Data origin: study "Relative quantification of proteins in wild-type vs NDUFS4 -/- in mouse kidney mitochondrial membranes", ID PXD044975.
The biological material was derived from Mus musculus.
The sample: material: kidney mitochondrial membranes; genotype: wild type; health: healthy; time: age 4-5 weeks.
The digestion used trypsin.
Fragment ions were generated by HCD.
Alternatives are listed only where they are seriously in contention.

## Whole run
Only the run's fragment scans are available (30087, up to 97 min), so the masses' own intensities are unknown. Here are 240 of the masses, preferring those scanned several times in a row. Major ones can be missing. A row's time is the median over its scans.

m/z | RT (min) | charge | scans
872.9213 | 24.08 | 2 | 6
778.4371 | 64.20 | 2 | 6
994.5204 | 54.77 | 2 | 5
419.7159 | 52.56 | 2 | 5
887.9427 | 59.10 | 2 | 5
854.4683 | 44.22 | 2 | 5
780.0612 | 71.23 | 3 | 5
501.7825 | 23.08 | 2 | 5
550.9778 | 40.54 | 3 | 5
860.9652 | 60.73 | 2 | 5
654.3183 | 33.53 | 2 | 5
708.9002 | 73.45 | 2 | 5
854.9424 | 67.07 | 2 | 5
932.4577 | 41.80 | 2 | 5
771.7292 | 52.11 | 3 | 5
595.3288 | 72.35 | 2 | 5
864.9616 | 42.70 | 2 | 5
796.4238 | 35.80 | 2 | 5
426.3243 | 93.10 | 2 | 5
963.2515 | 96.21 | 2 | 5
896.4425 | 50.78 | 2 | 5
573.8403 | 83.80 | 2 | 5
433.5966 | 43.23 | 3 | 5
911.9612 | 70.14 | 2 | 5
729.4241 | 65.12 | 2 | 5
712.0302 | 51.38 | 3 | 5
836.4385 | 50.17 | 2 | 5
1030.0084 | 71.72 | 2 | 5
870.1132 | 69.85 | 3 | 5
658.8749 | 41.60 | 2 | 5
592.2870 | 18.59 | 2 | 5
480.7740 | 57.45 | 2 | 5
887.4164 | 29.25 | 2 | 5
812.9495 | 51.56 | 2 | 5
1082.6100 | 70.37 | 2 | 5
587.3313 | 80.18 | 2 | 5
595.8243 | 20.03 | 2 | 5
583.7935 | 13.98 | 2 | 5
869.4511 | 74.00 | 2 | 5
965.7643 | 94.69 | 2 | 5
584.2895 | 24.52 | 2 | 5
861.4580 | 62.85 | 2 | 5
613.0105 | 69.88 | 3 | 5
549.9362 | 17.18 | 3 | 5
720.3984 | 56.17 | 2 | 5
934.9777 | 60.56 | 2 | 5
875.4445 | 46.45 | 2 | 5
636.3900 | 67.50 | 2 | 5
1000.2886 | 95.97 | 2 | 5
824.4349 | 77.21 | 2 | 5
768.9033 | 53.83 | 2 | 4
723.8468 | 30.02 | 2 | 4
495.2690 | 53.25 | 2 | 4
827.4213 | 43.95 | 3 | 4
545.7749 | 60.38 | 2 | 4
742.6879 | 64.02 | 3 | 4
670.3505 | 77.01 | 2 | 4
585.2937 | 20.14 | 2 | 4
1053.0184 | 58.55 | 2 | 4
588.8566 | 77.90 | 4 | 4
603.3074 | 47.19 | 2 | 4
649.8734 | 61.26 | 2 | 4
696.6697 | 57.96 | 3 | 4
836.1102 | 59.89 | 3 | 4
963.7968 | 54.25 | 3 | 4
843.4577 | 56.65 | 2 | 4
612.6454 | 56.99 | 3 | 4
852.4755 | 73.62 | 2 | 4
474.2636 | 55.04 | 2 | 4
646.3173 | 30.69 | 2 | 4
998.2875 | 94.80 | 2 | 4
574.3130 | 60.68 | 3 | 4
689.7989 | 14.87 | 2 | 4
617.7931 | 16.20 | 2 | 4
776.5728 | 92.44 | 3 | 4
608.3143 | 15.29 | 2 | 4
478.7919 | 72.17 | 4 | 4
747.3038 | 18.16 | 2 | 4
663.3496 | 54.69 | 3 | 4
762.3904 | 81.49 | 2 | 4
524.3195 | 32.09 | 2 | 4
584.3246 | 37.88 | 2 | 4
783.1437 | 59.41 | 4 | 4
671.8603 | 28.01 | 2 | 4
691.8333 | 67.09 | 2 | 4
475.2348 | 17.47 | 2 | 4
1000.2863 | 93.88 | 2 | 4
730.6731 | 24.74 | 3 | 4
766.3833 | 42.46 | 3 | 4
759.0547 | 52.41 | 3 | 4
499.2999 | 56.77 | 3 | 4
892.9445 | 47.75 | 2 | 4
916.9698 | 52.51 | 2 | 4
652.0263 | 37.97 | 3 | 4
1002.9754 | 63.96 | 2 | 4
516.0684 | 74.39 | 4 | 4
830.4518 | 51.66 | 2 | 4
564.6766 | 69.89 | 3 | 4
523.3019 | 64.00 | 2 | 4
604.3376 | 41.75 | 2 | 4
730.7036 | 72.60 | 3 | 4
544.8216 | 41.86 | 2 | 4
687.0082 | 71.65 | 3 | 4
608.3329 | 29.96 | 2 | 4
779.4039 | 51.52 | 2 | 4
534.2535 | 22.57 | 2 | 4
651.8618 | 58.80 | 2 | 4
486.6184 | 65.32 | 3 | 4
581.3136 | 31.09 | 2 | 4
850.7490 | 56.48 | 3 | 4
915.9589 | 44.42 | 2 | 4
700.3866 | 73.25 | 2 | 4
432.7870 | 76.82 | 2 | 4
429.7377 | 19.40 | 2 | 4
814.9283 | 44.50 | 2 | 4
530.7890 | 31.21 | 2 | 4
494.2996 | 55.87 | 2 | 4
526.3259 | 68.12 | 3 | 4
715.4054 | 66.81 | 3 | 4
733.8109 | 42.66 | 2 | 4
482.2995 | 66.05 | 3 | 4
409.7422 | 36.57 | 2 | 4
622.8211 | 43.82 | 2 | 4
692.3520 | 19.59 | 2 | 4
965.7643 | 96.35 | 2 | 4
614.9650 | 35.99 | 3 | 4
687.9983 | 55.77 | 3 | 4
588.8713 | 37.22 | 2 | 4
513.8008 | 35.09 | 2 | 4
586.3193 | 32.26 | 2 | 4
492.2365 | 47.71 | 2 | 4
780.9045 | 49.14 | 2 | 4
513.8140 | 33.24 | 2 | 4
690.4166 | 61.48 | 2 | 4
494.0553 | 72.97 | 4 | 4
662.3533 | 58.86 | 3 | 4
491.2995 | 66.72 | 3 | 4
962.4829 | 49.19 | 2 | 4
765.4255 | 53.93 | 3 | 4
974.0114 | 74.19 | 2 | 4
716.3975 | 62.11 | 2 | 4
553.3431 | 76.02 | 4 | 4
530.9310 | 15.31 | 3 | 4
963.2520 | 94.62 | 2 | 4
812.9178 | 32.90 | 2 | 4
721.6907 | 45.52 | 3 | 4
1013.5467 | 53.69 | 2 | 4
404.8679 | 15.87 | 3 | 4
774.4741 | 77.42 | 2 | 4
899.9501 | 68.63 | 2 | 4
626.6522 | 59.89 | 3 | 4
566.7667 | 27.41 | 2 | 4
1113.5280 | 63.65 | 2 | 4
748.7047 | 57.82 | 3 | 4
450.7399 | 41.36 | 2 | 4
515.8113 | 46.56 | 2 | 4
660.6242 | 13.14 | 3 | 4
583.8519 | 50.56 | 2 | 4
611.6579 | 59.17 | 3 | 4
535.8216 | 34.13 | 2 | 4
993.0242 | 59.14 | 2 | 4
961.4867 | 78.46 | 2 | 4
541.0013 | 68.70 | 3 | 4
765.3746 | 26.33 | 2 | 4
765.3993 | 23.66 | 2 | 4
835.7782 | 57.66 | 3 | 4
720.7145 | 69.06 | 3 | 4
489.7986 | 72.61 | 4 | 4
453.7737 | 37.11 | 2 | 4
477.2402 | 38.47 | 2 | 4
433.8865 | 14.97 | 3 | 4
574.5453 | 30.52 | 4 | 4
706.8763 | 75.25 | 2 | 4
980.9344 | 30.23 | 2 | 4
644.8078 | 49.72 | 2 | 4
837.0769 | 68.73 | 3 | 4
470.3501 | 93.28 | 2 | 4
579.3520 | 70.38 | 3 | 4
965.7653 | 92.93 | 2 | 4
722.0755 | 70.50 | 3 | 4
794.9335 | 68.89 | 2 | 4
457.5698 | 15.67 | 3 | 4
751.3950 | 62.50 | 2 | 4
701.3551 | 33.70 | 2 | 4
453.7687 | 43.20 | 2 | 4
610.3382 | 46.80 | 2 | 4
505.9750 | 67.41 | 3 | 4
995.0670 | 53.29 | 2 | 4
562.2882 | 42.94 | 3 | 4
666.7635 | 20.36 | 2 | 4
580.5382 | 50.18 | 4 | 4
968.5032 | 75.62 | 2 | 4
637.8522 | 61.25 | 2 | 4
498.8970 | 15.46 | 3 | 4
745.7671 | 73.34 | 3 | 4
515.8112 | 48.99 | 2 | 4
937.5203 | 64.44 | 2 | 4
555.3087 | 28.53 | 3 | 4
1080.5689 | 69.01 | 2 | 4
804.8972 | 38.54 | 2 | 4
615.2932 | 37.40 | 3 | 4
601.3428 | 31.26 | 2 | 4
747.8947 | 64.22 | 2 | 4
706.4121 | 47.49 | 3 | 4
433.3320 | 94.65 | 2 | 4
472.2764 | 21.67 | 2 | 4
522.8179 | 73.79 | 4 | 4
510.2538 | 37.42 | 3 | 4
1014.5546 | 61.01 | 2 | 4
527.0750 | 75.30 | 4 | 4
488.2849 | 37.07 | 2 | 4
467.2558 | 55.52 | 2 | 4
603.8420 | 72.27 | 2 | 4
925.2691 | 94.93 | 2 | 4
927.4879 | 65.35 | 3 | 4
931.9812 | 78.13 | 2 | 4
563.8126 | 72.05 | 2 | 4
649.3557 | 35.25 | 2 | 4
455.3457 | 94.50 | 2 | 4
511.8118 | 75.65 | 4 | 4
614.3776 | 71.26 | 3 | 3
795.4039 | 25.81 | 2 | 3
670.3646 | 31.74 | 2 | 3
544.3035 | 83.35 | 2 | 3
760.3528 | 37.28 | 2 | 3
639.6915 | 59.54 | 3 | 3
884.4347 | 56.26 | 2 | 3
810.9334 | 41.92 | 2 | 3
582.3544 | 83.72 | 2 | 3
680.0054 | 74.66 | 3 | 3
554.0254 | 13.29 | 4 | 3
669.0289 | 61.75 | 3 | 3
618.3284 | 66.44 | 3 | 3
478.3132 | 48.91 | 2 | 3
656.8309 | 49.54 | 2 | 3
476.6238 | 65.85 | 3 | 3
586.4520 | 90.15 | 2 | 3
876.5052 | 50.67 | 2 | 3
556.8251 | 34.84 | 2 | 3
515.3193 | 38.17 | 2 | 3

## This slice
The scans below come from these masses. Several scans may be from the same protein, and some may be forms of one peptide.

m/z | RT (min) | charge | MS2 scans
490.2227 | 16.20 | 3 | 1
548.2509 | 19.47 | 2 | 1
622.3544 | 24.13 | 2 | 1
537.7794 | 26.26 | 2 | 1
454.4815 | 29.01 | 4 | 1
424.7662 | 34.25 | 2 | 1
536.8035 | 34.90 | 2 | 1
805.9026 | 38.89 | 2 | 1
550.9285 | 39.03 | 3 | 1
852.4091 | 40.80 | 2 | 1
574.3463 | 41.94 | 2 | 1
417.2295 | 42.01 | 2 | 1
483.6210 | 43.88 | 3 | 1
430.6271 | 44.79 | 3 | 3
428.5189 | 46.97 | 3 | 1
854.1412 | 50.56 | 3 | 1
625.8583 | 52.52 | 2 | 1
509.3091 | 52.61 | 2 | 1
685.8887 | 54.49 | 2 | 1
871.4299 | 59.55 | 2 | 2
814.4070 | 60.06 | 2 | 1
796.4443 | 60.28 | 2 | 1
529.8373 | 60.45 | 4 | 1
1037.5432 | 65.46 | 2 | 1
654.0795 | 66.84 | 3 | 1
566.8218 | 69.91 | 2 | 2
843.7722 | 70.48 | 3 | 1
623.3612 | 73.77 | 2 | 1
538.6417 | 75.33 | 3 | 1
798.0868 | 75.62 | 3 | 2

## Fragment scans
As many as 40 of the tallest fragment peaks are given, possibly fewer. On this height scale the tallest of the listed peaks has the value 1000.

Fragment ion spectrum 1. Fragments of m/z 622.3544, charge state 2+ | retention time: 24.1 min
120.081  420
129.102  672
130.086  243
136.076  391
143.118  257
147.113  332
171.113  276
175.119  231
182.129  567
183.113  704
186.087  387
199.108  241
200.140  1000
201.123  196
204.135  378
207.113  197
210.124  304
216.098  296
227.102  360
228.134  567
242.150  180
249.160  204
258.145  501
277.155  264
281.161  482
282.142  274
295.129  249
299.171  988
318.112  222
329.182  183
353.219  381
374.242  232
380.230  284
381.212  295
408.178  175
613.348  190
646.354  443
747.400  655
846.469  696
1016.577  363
Ion assignments:
147.11	y(1)
204.14	y(2)
374.24	y(4)
646.35	y(8)
747.40	y(9)
846.47	y(10)
1016.58	y(12)
228.13	b(2)
299.17	b(3)
129.10	y(1)-H2O
130.09	y(1)-NH3
210.12	b(2)-H2O
281.16	b(3)-H2O
282.14	b(3)-NH3
380.23	b(4)-H2O
381.21	b(4)-NH3
200.14	a(2)
613.35	parent-H2O^2
143.12	internal VA-CO
171.11	internal VA
183.11	internal VT-H2O
201.12	internal VT
216.10	internal TGG
258.15	internal VTG
329.18	internal GTGI
Putative peptide: QVAVVTGGGTGIGK, probability 0.99

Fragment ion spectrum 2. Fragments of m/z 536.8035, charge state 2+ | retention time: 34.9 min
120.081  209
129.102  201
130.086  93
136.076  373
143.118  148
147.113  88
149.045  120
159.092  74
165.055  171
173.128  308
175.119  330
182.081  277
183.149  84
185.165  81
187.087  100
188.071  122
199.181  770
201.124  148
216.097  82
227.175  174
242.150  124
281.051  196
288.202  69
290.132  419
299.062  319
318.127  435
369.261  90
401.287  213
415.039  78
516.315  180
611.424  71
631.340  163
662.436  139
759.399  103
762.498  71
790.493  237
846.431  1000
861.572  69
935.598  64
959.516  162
Ion assignments:
175.12	y(1)
288.20	y(2)
401.29	y(3)
516.32	y(4)
631.34	y(5)
759.40	y(6)
846.43	y(7)
959.52	y(8)
227.18	b(2)
199.18	a(2)
Putative peptide: ILSQDDLLR, probability 0.99

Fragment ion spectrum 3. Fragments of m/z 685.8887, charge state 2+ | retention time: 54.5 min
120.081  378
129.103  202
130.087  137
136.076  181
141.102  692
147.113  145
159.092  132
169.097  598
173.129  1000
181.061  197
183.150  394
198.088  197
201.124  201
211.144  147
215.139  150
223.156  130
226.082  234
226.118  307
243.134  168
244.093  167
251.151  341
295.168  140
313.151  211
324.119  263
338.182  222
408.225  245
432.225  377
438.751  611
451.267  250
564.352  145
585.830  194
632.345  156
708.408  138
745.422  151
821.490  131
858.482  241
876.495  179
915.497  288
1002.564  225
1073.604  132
Ion assignments:
295.17	y(2)
432.23	y(3)
632.35	y(5)
745.42	y(6)
1002.56	y(9)
1073.60	y(10)
585.83	y(11)^2
201.12	b(2)
408.23	b(5)-H2O
173.13	a(2)
226.12	internal PAG
313.15	internal PAGS
338.18	internal SLH
451.27	internal ISLH
136.08	imm(Y)
Putative peptide: SLPAGSLISLHIY, probability 0.99

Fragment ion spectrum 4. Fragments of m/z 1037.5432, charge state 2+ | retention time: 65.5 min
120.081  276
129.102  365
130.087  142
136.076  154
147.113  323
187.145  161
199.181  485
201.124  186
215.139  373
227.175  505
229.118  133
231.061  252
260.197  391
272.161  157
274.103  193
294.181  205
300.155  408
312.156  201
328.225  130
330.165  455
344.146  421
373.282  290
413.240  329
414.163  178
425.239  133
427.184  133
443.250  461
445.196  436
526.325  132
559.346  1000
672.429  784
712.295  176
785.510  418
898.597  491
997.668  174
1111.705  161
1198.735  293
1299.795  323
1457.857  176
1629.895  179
Ion assignments:
147.11	y(1)
260.20	y(2)
373.28	y(3)
559.35	y(5)
672.43	y(6)
785.51	y(7)
898.60	y(8)
997.67	y(9)
1111.71	y(10)
1198.74	y(11)
1299.80	y(12)
1457.86	y(14)
1629.90	y(16)
231.06	b(2)
344.15	b(3)
445.20	b(4)
129.10	y(1)-H2O
130.09	y(1)-NH3
427.18	b(4)-H2O
187.15	internal IT-CO
199.18	internal LI-CO
201.12	internal DI-CO
215.14	internal IT
227.18	internal LI
229.12	internal DI
272.16	internal ITG
274.10	internal TGD
300.16	internal IGE
312.16	internal DIT-H2O
330.17	internal DIT
413.24	internal IIGE
Putative peptide: DDITGDGTTSNVLIIGELLK, probability 0.90

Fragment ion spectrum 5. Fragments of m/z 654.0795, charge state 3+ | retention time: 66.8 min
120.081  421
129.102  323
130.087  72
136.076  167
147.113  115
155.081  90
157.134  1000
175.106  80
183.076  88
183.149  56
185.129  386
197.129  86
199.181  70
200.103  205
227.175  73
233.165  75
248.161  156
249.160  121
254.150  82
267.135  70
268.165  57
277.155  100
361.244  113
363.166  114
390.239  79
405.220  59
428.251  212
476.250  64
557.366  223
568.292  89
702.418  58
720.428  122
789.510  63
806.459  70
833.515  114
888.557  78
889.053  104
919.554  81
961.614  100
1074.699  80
Ion assignments:
147.11	y(1)
248.16	y(2)
361.24	y(3)
557.37	y(5)
720.43	y(6)
833.52	y(7)
961.61	y(8)
1074.70	y(9)
888.56	y(15)^2
185.13	b(2)
129.10	y(1)-H2O
130.09	y(1)-NH3
702.42	y(6)-H2O
157.13	a(2)
197.13	internal PV
199.18	internal LL-CO
200.10	internal AQ
227.18	internal LL
249.16	internal YL-CO
277.16	internal YL
363.17	internal AQY
390.24	internal YLL
476.25	internal LAQY
136.08	imm(Y)
889.05	y(15)^2 M+1
Putative peptide: ALAQYLLLLKLYPVLTK, probability 0.99

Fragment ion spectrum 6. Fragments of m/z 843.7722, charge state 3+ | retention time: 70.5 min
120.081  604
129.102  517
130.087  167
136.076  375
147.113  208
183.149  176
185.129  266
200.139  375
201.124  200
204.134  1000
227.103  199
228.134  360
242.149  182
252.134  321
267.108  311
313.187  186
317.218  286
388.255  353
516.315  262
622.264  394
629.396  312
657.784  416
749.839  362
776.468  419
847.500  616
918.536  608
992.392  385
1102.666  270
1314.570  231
Ion assignments:
147.11	y(1)
204.13	y(2)
317.22	y(3)
388.26	y(4)
516.32	y(5)
629.40	y(6)
776.47	y(7)
847.50	y(8)
918.54	y(9)
1102.67	y(11)
267.11	b(2)
992.39	b(9)
622.26	b(12)^2
1314.57	b(13)
657.78	b(13)^2
749.84	b(15)^2
129.10	y(1)-H2O
130.09	y(1)-NH3
185.13	internal AI
227.10	internal EP
242.15	internal LQ
252.13	internal GPP
313.19	internal LQA
120.08	imm(F)
Putative peptide: HEPPEETDGPPGAIALAAFLQALGK, probability 0.99

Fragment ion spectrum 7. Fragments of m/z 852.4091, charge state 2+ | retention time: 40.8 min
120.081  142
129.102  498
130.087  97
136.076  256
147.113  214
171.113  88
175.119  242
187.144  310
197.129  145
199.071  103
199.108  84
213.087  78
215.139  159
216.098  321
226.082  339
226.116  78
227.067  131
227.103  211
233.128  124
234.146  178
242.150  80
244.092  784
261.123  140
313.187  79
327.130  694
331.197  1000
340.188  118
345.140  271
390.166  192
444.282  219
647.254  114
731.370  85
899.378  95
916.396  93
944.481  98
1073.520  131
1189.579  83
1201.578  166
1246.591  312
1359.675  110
Ion assignments:
175.12	y(1)
731.37	y(6)
944.48	y(8)
1073.52	y(9)
1201.58	y(10)
261.12	b(2)
390.17	b(3)
233.13	a(2)
136.08	imm(Y)
Putative peptide: YPEIQENVQAEIDR, probability 0.90

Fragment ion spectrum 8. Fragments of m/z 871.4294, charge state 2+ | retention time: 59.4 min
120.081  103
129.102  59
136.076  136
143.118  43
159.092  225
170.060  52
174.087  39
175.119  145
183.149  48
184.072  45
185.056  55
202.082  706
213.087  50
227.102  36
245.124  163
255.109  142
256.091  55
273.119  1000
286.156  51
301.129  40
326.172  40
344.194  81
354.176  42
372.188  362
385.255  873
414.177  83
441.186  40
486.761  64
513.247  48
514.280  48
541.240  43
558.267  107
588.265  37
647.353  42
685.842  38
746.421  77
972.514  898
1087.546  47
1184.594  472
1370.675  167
Ion assignments:
175.12	y(1)
385.26	y(3)
647.35	y(5)
746.42	y(6)
972.51	y(8)
486.76	y(8)^2
1087.55	y(9)
1184.59	y(10)
1370.68	y(11)
685.84	y(11)^2
202.08	b(2)
273.12	b(3)
372.19	b(4)
558.27	b(5)
184.07	b(2)-H2O
185.06	b(2)-NH3
255.11	b(3)-H2O
256.09	b(3)-NH3
354.18	b(4)-H2O
541.24	b(5)-NH3
174.09	a(2)
245.12	a(3)
344.19	a(4)
213.09	internal PD
227.10	internal PE
286.16	internal VW
326.17	internal PEV
588.27	internal PEVFD
120.08	imm(F)
159.09	imm(W)
Putative peptide: NSAVWPDPEVFDPLR, probability 0.99

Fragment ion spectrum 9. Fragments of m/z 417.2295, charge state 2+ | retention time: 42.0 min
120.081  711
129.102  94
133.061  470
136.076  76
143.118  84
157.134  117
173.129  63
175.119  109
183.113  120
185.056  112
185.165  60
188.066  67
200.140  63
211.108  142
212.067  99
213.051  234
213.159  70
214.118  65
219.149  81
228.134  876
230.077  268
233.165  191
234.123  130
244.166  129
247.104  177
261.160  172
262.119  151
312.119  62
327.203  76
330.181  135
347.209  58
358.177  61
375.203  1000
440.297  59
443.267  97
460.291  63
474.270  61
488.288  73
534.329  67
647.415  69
Ion assignments:
133.06	y(1)
247.10	y(2)
228.13	b(2)
375.20	b(3)
488.29	b(4)
230.08	y(2)-NH3
211.11	b(2)-NH3
358.18	b(3)-NH3
200.14	a(2)
347.21	a(3)
460.29	a(4)
185.17	internal LV-CO
213.16	internal LV
214.12	internal VN
233.17	internal FL-CO
234.12	internal NF-CO
261.16	internal FL
262.12	internal NF
327.20	internal LVN
474.27	internal NFLV
120.08	imm(F)
Putative peptide: INFLVNN, probability 0.95

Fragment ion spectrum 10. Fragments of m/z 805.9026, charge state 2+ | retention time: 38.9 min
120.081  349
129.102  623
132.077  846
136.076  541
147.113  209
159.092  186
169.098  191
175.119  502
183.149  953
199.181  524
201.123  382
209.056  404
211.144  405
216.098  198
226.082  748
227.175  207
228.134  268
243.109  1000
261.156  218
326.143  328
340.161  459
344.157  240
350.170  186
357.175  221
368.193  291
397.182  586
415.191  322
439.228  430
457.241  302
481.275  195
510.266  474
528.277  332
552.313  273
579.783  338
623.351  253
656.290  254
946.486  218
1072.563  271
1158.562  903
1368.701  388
Ion assignments:
147.11	y(1)
261.16	y(2)
946.49	y(8)
1158.56	y(10)
579.78	y(10)^2
1368.70	y(12)
243.11	b(2)
340.16	b(3)
129.10	y(1)-H2O
226.08	b(2)-NH3
357.18	internal IQD
656.29	internal PDSIQD
Putative peptide: NQPLPDSIQDIENK, probability 0.90

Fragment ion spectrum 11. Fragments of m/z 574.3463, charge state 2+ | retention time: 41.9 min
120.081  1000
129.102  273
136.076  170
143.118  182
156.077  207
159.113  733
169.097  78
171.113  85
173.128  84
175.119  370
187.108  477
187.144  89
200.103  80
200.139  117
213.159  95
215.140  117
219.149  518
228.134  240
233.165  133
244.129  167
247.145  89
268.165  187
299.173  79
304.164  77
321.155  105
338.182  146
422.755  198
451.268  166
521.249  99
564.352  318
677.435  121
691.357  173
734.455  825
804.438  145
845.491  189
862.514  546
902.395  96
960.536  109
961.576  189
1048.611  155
Ion assignments: no ion series assigned
Putative peptide: no confident match

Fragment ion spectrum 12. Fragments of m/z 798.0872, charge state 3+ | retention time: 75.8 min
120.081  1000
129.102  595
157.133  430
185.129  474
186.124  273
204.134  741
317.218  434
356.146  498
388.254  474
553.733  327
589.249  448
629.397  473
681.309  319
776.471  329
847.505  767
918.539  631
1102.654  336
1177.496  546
Relative to scan 6, this peptide measures about 137.05 Da lighter. The peaks in common include scan 6's y(2), y(3), y(4), y(6), y(7), y(8), y(9) and y(11). Shifted by that mass: scan 6's b(13) to 1177.50 (b(12) here).
Ion assignments:
204.13	y(2)
317.22	y(3)
388.25	y(4)
629.40	y(6)
776.47	y(7)
847.51	y(8)
918.54	y(9)
1102.65	y(11)
1177.50	b(12)
129.10	y(1)-H2O
186.12	y(2)-H2O
157.13	internal AI-CO
185.13	internal AI
356.15	internal PEE
120.08	imm(F)
Putative peptide: EPPEETDGPPGAIALAAFLQALGK, probability 0.90

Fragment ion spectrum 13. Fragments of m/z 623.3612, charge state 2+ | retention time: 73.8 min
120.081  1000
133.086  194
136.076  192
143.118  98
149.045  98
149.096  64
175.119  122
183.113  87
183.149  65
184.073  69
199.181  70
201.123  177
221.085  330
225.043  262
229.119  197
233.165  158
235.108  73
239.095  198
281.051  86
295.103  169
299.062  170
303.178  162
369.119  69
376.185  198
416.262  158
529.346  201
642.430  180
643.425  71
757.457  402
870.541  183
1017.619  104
Ion assignments:
175.12	y(1)
303.18	y(3)
416.26	y(4)
529.35	y(5)
642.43	y(6)
757.46	y(7)
870.54	y(8)
1017.62	y(9)
229.12	b(2)
376.19	b(3)
201.12	a(2)
120.08	imm(F)
Putative peptide: LDFLDILLGAR, probability 0.99

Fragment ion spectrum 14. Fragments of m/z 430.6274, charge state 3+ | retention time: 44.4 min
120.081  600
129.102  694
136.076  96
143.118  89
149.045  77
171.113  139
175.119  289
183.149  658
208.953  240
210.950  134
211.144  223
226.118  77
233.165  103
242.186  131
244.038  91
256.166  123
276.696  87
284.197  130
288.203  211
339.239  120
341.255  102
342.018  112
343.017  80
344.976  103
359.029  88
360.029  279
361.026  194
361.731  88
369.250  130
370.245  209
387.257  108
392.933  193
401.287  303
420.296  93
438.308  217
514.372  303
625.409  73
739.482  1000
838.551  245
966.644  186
Ion assignments:
175.12	y(1)
288.20	y(2)
401.29	y(3)
514.37	y(4)
739.48	y(6)
370.25	y(6)^2
838.55	y(7)
966.64	y(8)
392.93	y(10)^3
211.14	b(2)
625.41	y(5)-NH3
361.73	y(6)-NH3^2
183.15	a(2)
226.12	internal PQ
242.19	internal IK
339.24	internal PIK
341.26	internal IKV
438.31	internal PIKV
Putative peptide: IPIKVPQLILR, probability 0.99

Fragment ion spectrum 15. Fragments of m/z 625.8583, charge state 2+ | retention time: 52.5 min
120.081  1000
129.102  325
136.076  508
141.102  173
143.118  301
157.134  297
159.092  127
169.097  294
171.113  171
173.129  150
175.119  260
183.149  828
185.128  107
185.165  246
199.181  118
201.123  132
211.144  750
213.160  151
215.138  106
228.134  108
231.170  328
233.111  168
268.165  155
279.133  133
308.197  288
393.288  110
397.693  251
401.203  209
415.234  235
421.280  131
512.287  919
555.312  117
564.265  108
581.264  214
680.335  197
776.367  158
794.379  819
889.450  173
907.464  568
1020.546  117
Ion assignments:
231.17	y(2)
581.26	b(6)
680.34	b(7)
794.38	b(8)
397.69	b(8)^2
907.46	b(9)
1020.55	b(10)
213.16	y(2)-H2O
776.37	b(8)-H2O
889.45	b(9)-H2O
Putative peptide: EHGGSIVNIIVL, probability 0.85 / another sequence or form, probability 0.15

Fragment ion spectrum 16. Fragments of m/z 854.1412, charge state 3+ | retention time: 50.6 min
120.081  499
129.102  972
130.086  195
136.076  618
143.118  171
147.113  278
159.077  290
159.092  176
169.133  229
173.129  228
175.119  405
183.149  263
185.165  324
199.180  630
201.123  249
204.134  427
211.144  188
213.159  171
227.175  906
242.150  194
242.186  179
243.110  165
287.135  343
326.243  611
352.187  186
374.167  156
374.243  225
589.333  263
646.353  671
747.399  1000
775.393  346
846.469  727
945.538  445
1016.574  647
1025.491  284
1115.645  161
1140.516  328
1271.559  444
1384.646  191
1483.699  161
Compared with scan 1, this peptide measures about 1316.71 Da heavier. Recurring here: scan 1's y(1), y(2), y(4), y(8), y(9), y(10) and y(12).
Ion assignments:
147.11	y(1)
204.13	y(2)
374.24	y(4)
589.33	y(7)
646.35	y(8)
747.40	y(9)
846.47	y(10)
945.54	y(11)
1016.57	y(12)
1115.65	y(13)
159.08	b(2)
287.14	b(3)
374.17	b(4)
129.10	y(1)-H2O
130.09	y(1)-NH3
173.13	internal VT-CO
199.18	internal LL-CO
201.12	internal VT
227.18	internal LL
242.15	internal AGL
242.19	internal LK
243.11	internal NQ
136.08	imm(Y)
Putative peptide: TGQSYLAAGLLKNQVAVVTGGGTGIGK, probability 0.99

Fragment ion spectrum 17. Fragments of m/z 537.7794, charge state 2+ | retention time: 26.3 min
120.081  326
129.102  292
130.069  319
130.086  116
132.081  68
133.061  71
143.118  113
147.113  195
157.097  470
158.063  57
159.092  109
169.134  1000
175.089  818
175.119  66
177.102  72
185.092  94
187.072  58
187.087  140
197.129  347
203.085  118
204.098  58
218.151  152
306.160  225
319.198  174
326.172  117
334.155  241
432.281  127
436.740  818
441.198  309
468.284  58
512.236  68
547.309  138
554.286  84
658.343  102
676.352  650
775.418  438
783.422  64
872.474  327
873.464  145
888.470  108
Ion assignments:
147.11	y(1)
218.15	y(2)
319.20	y(3)
432.28	y(4)
547.31	y(5)
676.35	y(6)
775.42	y(7)
872.47	y(8)
436.74	y(8)^2
203.09	b(2)
129.10	y(1)-H2O
130.09	y(1)-NH3
658.34	y(6)-H2O
175.09	a(2)
169.13	internal PV-CO
197.13	internal PV
326.17	internal PVE
441.20	internal PVED
554.29	internal PVEDI
Putative peptide: MAPVEDITAK, probability 0.99

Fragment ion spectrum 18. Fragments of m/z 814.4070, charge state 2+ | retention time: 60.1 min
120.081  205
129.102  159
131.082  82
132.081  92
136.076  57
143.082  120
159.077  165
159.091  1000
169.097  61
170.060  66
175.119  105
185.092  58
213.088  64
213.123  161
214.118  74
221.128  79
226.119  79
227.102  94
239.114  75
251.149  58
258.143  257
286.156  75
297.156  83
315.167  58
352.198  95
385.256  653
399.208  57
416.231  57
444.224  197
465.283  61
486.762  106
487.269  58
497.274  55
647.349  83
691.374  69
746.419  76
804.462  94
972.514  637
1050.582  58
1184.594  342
Against scan 8, this peptide measures about 114.04 Da lighter. Shared peaks include scan 8's y(1), y(3), y(5), y(6), y(8), y(8)^2 and y(10). Moved by the same mass: that scan's b(3) to 159.08 (b(2) here), b(4) to 258.14 (b(3) here), b(5) to 444.22 (b(4) here).
Ion assignments:
175.12	y(1)
385.26	y(3)
647.35	y(5)
746.42	y(6)
972.51	y(8)
486.76	y(8)^2
1184.59	y(10)
159.08	b(2)
258.14	b(3)
444.22	b(4)
131.08	a(2)
416.23	a(4)
185.09	internal PD-CO
213.09	internal PD
227.10	internal PE
286.16	internal VW
120.08	imm(F)
159.09	imm(W)
Putative peptide: SAVWPDPEVFDPLR, probability 0.99

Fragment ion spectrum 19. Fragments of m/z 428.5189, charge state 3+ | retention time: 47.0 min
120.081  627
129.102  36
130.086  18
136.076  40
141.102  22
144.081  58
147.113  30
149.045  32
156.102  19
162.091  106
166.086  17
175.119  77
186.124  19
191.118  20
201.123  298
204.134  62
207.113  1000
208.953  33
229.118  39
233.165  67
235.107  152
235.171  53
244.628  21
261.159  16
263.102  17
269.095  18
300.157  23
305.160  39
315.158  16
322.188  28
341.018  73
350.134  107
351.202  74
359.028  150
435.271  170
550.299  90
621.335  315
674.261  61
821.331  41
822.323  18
Ion assignments: no ion series assigned
Putative peptide: no reliable match

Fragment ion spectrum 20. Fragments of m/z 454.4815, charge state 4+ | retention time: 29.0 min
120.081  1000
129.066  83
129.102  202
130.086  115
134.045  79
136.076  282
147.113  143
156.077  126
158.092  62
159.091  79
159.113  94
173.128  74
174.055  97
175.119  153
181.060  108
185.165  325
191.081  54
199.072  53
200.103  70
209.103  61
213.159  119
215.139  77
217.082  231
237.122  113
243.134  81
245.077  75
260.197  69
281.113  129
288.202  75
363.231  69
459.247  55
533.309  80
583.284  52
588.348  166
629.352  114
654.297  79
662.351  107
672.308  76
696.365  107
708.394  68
Ion assignments:
175.12	y(1)
459.25	y(3)
629.35	y(5)
158.09	y(1)-NH3
120.08	imm(F)
Putative peptide: VNAGGEAHVDVHGIHFR, probability 0.30 / another sequence or form, probability 0.70

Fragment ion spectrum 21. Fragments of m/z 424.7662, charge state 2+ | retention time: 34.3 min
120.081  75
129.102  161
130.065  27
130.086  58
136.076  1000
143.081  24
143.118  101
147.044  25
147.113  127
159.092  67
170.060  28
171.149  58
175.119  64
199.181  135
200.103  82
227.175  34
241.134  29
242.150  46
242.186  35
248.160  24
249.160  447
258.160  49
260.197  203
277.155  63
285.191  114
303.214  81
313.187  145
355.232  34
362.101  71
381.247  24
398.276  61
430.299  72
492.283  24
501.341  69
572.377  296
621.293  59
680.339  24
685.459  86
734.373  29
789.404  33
Ion assignments:
147.11	y(1)
260.20	y(2)
430.30	y(4)
501.34	y(5)
572.38	y(6)
685.46	y(7)
277.16	b(2)
129.10	y(1)-H2O
130.09	y(1)-NH3
242.19	y(2)-H2O
249.16	a(2)
143.08	internal AA
199.18	internal LL-CO
200.10	internal AAG
227.18	internal LL
242.15	internal AGL
313.19	internal LAAG
355.23	internal AGLL
136.08	imm(Y)
Putative peptide: YLAAGLLK, probability 0.99

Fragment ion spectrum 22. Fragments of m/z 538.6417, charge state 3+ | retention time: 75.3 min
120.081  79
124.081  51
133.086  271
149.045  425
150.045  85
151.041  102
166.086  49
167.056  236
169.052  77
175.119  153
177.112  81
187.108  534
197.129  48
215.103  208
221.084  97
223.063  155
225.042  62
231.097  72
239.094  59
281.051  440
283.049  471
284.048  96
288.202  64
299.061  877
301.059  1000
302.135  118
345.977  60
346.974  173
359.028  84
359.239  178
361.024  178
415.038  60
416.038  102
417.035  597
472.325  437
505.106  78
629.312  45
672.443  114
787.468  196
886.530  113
Ion assignments:
175.12	y(1)
288.20	y(2)
359.24	y(3)
472.33	y(4)
672.44	y(6)
787.47	y(7)
886.53	y(8)
215.10	b(2)
629.31	b(6)
187.11	a(2)
302.14	internal TEA
Putative peptide: DVLTEAVVDSILAIR, probability 0.99

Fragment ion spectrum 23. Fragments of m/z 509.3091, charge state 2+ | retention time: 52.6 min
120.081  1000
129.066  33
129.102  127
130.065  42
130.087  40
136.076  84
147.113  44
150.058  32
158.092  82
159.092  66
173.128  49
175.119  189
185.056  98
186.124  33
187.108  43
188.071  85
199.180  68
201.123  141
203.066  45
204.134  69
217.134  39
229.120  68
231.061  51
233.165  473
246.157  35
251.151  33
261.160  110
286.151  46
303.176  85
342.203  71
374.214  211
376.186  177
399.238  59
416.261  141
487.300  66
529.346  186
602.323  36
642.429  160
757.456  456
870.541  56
Compared with scan 13, this peptide measures about 228.10 Da lighter. Recurring here: scan 13's y(1), y(3), y(4), y(5), y(6), y(7) and y(8).
Ion assignments:
175.12	y(1)
246.16	y(2)
303.18	y(3)
416.26	y(4)
529.35	y(5)
642.43	y(6)
757.46	y(7)
870.54	y(8)
261.16	b(2)
376.19	b(3)
158.09	y(1)-NH3
286.15	y(3)-NH3
399.24	y(4)-NH3
233.17	a(2)
129.07	internal GA
201.12	internal LD-CO
229.12	internal LD
342.20	internal LDI
120.08	imm(F)
Putative peptide: FLDILLGAR, probability 0.99

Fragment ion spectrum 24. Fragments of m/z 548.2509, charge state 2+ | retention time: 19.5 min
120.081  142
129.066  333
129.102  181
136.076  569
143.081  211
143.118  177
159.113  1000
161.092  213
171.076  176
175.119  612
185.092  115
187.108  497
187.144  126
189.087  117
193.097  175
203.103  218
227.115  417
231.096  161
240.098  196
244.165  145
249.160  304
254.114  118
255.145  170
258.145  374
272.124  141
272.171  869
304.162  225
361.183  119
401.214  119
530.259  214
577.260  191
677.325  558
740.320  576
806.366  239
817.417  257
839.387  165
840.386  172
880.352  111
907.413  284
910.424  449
Ion assignments:
175.12	y(1)
272.17	y(2)
401.21	y(3)
530.26	y(4)
677.33	y(5)
806.37	y(6)
907.41	y(7)
189.09	b(2)
255.15	y(2)-NH3
171.08	b(2)-H2O
272.12	b(3)-H2O
161.09	a(2)
120.08	imm(F)
Putative peptide: STTEFEEPR, probability 0.99

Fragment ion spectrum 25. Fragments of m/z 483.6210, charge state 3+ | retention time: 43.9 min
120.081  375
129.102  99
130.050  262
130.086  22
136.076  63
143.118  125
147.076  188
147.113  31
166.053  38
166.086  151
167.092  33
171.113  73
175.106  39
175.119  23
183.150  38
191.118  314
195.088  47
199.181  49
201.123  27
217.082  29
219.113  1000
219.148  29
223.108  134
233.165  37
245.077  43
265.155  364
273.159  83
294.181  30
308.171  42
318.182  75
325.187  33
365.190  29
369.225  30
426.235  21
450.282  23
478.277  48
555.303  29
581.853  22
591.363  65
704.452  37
Ion assignments:
147.08	y(1)
171.11	b(2)
365.19	b(4)
478.28	b(5)
591.36	b(6)
704.45	b(7)
130.05	y(1)-NH3
143.12	a(2)
450.28	a(5)
Putative peptide: GIGHLLLKDELLQ, probability 0.99

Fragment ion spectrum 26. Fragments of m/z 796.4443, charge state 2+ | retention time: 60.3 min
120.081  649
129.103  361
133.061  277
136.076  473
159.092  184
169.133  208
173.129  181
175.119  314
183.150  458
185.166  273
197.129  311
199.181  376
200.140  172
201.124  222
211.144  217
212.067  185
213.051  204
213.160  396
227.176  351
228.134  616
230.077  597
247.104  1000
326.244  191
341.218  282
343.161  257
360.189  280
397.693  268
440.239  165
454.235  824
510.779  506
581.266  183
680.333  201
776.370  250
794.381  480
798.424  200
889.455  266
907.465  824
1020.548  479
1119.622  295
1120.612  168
Against scan 15, this peptide measures about 341.17 Da heavier. Recurring here: scan 15's b(6), b(7), b(8), b(8)^2, b(9) and b(10).
Ion assignments:
133.06	y(1)
247.10	y(2)
360.19	y(3)
581.27	b(6)
680.33	b(7)
794.38	b(8)
397.69	b(8)^2
907.47	b(9)
454.24	b(9)^2
1020.55	b(10)
510.78	b(10)^2
1119.62	b(11)
230.08	y(2)-NH3
343.16	y(3)-NH3
776.37	b(8)-H2O
889.46	b(9)-H2O
173.13	internal SI-CO
185.17	internal IV-CO
199.18	internal II-CO
200.14	internal NI-CO
201.12	internal SI
213.16	internal IV
227.18	internal II
228.13	internal NI
326.24	internal IIV
341.22	internal NII
Putative peptide: EHGGSIVNIIVLLNN, probability 0.99

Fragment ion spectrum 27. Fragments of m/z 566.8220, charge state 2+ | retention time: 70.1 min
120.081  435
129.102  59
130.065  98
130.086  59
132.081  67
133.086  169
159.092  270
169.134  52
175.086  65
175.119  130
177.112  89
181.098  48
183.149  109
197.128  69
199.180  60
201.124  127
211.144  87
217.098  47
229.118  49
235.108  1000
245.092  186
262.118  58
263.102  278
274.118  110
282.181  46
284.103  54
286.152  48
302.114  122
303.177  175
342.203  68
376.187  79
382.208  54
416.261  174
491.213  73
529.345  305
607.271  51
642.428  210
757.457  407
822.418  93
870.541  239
Compared with scan 13, the neutral mass is about 113.08 Da lighter. Recurring here: scan 13's y(1), y(3), y(4), y(5), y(6), y(7) and y(8). Shifted by that mass: that scan's b(3) to 263.10 (b(2) here).
Ion assignments:
175.12	y(1)
303.18	y(3)
416.26	y(4)
529.35	y(5)
642.43	y(6)
757.46	y(7)
870.54	y(8)
263.10	b(2)
376.19	b(3)
491.21	b(4)
286.15	y(3)-NH3
245.09	b(2)-H2O
235.11	a(2)
201.12	internal LD-CO
229.12	internal LD
342.20	internal LDI
120.08	imm(F)
Putative peptide: DFLDILLGAR, probability 0.99

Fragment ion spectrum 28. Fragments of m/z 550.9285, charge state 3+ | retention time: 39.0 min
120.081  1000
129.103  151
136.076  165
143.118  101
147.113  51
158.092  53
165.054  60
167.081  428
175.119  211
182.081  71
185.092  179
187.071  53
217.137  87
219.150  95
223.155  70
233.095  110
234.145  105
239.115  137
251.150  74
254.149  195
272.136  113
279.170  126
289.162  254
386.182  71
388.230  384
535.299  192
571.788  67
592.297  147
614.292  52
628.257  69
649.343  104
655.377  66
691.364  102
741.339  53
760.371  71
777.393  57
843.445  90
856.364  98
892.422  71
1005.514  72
Ion assignments:
175.12	y(1)
289.16	y(2)
388.23	y(3)
535.30	y(4)
649.34	y(5)
777.39	y(6)
892.42	y(7)
1005.51	y(8)
571.79	y(9)^2
158.09	y(1)-NH3
272.14	y(2)-NH3
760.37	y(6)-NH3
628.26	b(5)-H2O
741.34	b(6)-H2O
856.36	b(7)-H2O
233.10	a(2)
223.16	internal HL-CO
239.12	internal TH
251.15	internal HL
386.18	internal FTH
120.08	imm(F)
Putative peptide: EMFTHLDQNFVNR, probability 0.99
Likely interfering peptide: KADIGVAMGIVGSDVSK (3+), giving y(1) 147.11, y(2) 234.15, y(6) 592.30, b(7) 655.38, y(7) 691.36, b(9) 843.45

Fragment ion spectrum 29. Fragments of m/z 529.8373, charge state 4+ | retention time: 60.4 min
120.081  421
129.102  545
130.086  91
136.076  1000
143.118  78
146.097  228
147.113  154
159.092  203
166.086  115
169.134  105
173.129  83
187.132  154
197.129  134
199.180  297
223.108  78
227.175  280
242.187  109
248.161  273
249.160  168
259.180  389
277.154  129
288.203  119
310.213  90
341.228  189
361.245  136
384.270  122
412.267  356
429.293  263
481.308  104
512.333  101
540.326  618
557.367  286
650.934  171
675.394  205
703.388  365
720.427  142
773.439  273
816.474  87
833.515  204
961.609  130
Relative to scan 5, the neutral mass is about 156.10 Da heavier. The peaks in common include scan 5's y(1), y(2), y(3), y(5), y(6), y(7) and y(8). Shifted by that mass: scan 5's b(2) to 341.23 (b(3) here).
Ion assignments:
147.11	y(1)
248.16	y(2)
361.25	y(3)
557.37	y(5)
720.43	y(6)
833.52	y(7)
961.61	y(8)
481.31	y(8)^2
650.93	y(11)^2
341.23	b(3)
412.27	b(4)
540.33	b(5)
703.39	b(6)
816.47	b(7)
129.10	y(1)-H2O
130.09	y(1)-NH3
384.27	a(4)
512.33	a(5)
675.39	a(6)
169.13	internal PV-CO
197.13	internal PV
199.18	internal LL-CO
227.18	internal LL
242.19	internal LK
249.16	internal YL-CO
277.15	internal YL
310.21	internal PVL
136.08	imm(Y)
Putative peptide: RALAQYLLLLKLYPVLTK, probability 0.99

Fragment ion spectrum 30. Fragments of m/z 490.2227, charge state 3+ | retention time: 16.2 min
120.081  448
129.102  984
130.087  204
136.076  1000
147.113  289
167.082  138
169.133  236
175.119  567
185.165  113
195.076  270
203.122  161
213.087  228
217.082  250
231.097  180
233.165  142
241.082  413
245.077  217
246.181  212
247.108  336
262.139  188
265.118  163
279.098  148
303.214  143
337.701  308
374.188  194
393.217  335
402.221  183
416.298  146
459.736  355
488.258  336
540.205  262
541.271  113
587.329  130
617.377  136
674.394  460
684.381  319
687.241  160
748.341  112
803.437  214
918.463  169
Ion assignments:
175.12	y(1)
303.21	y(2)
416.30	y(3)
617.38	y(5)
674.39	y(6)
337.70	y(6)^2
803.44	y(7)
402.22	y(7)^2
918.46	y(8)
459.74	y(8)^2
541.27	y(9)^2
393.22	y(7)-H2O^2
241.08	b(2)-H2O
231.10	a(2)
217.08	internal DE-CO
245.08	internal DE
279.10	internal YD
136.08	imm(Y)
Putative peptide: EEEYDEGSNLKR, probability 0.99

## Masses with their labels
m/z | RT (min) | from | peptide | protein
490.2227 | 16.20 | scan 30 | EEEYDEGSNLKR | Mlec
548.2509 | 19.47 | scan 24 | STTEFEEPR | Lrpap1
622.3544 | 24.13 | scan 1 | QVAVVTGGGTGIGK | Pecr
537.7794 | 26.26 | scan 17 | MAPVEDITAK | Pecr
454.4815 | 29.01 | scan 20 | VNAGGEAHVDVHGIHFR (only a guess) | Mlec, if the peptide is right
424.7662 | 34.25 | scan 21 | YLAAGLLK | Pecr
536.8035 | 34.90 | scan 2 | ILSQDDLLR | Slc22a19 (or a close relative)
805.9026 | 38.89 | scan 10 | NQPLPDSIQDIENK | Slc22a19
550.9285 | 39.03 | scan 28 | EMFTHLDQNFVNR | Cyp2j5
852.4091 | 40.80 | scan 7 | YPEIQENVQAEIDR | Cyp2j5
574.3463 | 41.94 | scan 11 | unknown | -
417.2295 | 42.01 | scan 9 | INFLVNN | Pecr
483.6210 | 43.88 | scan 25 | GIGHLLLKDELLQ | Dglucy
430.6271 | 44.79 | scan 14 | IPIKVPQLILR | Cyp4b1
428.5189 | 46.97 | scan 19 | unknown | -
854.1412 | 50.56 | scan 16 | TGQSYLAAGLLKNQVAVVTGGGTGIGK | Pecr
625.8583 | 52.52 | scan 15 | EHGGSIVNIIVL | Pecr
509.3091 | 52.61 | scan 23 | FLDILLGAR | Cyp4b1
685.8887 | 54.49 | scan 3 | SLPAGSLISLHIY | Cyp4b1
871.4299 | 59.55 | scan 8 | NSAVWPDPEVFDPLR | Cyp4b1
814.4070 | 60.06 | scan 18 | SAVWPDPEVFDPLR | Cyp4b1
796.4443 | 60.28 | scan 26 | EHGGSIVNIIVLLNN | Pecr
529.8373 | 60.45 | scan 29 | RALAQYLLLLKLYPVLTK | Pxmp2
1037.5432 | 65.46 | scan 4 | DDITGDGTTSNVLIIGELLK | Cct6a
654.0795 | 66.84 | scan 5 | ALAQYLLLLKLYPVLTK | Pxmp2
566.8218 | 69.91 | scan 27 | DFLDILLGAR | Cyp4b1
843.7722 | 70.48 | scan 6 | HEPPEETDGPPGAIALAAFLQALGK | Dglucy
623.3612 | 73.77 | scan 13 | LDFLDILLGAR | Cyp4b1
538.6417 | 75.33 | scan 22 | DVLTEAVVDSILAIR | Cct6a
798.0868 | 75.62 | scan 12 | EPPEETDGPPGAIALAAFLQALGK | Dglucy

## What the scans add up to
- Scans 1, 9, 15, 16, 17, 21 and 26: 7 peptides of Peroxisomal trans-2-enoyl-CoA reductase (Pecr, Q99MZ7). These scans cover residues 6-32, 101-107, 113-122 and 149-163 of its 303 residues.
- Scans 2 and 10: 2 peptides of Solute carrier family 22 member 19 (Slc22a19, Q8VCA0). These scans cover residues 66-74 and 520-533 of its 551 residues. 1 of the peptides could also come from a close relative.
- Scans 3, 8, 13, 14, 18, 23 and 27: 7 peptides of Cytochrome P450 4B1 (Cyp4b1, Q64462). These scans cover residues 283-293, 398-410, 415-429 and 483-493 of its 511 residues.
- Scans 4 and 22: 2 peptides of T-complex protein 1 subunit zeta (Cct6a, P80317). These scans cover residues 85-104 and 166-180 of its 531 residues.
- Scans 5 and 29: 2 peptides of Peroxisomal membrane protein 2 (Pxmp2, Q5D073). These scans cover residues 20-37 of its 193 residues.
- Scans 6, 12 and 25: 3 peptides of D-glutamate cyclase, mitochondrial (Dglucy, Q8BH86). These scans cover residues 311-323 and 346-370 of its 617 residues.
- Scans 7 and 28: 2 peptides of Cytochrome P450 2J5 (Cyp2j5, O54749). These scans cover residues 99-111 and 329-342 of its 501 residues.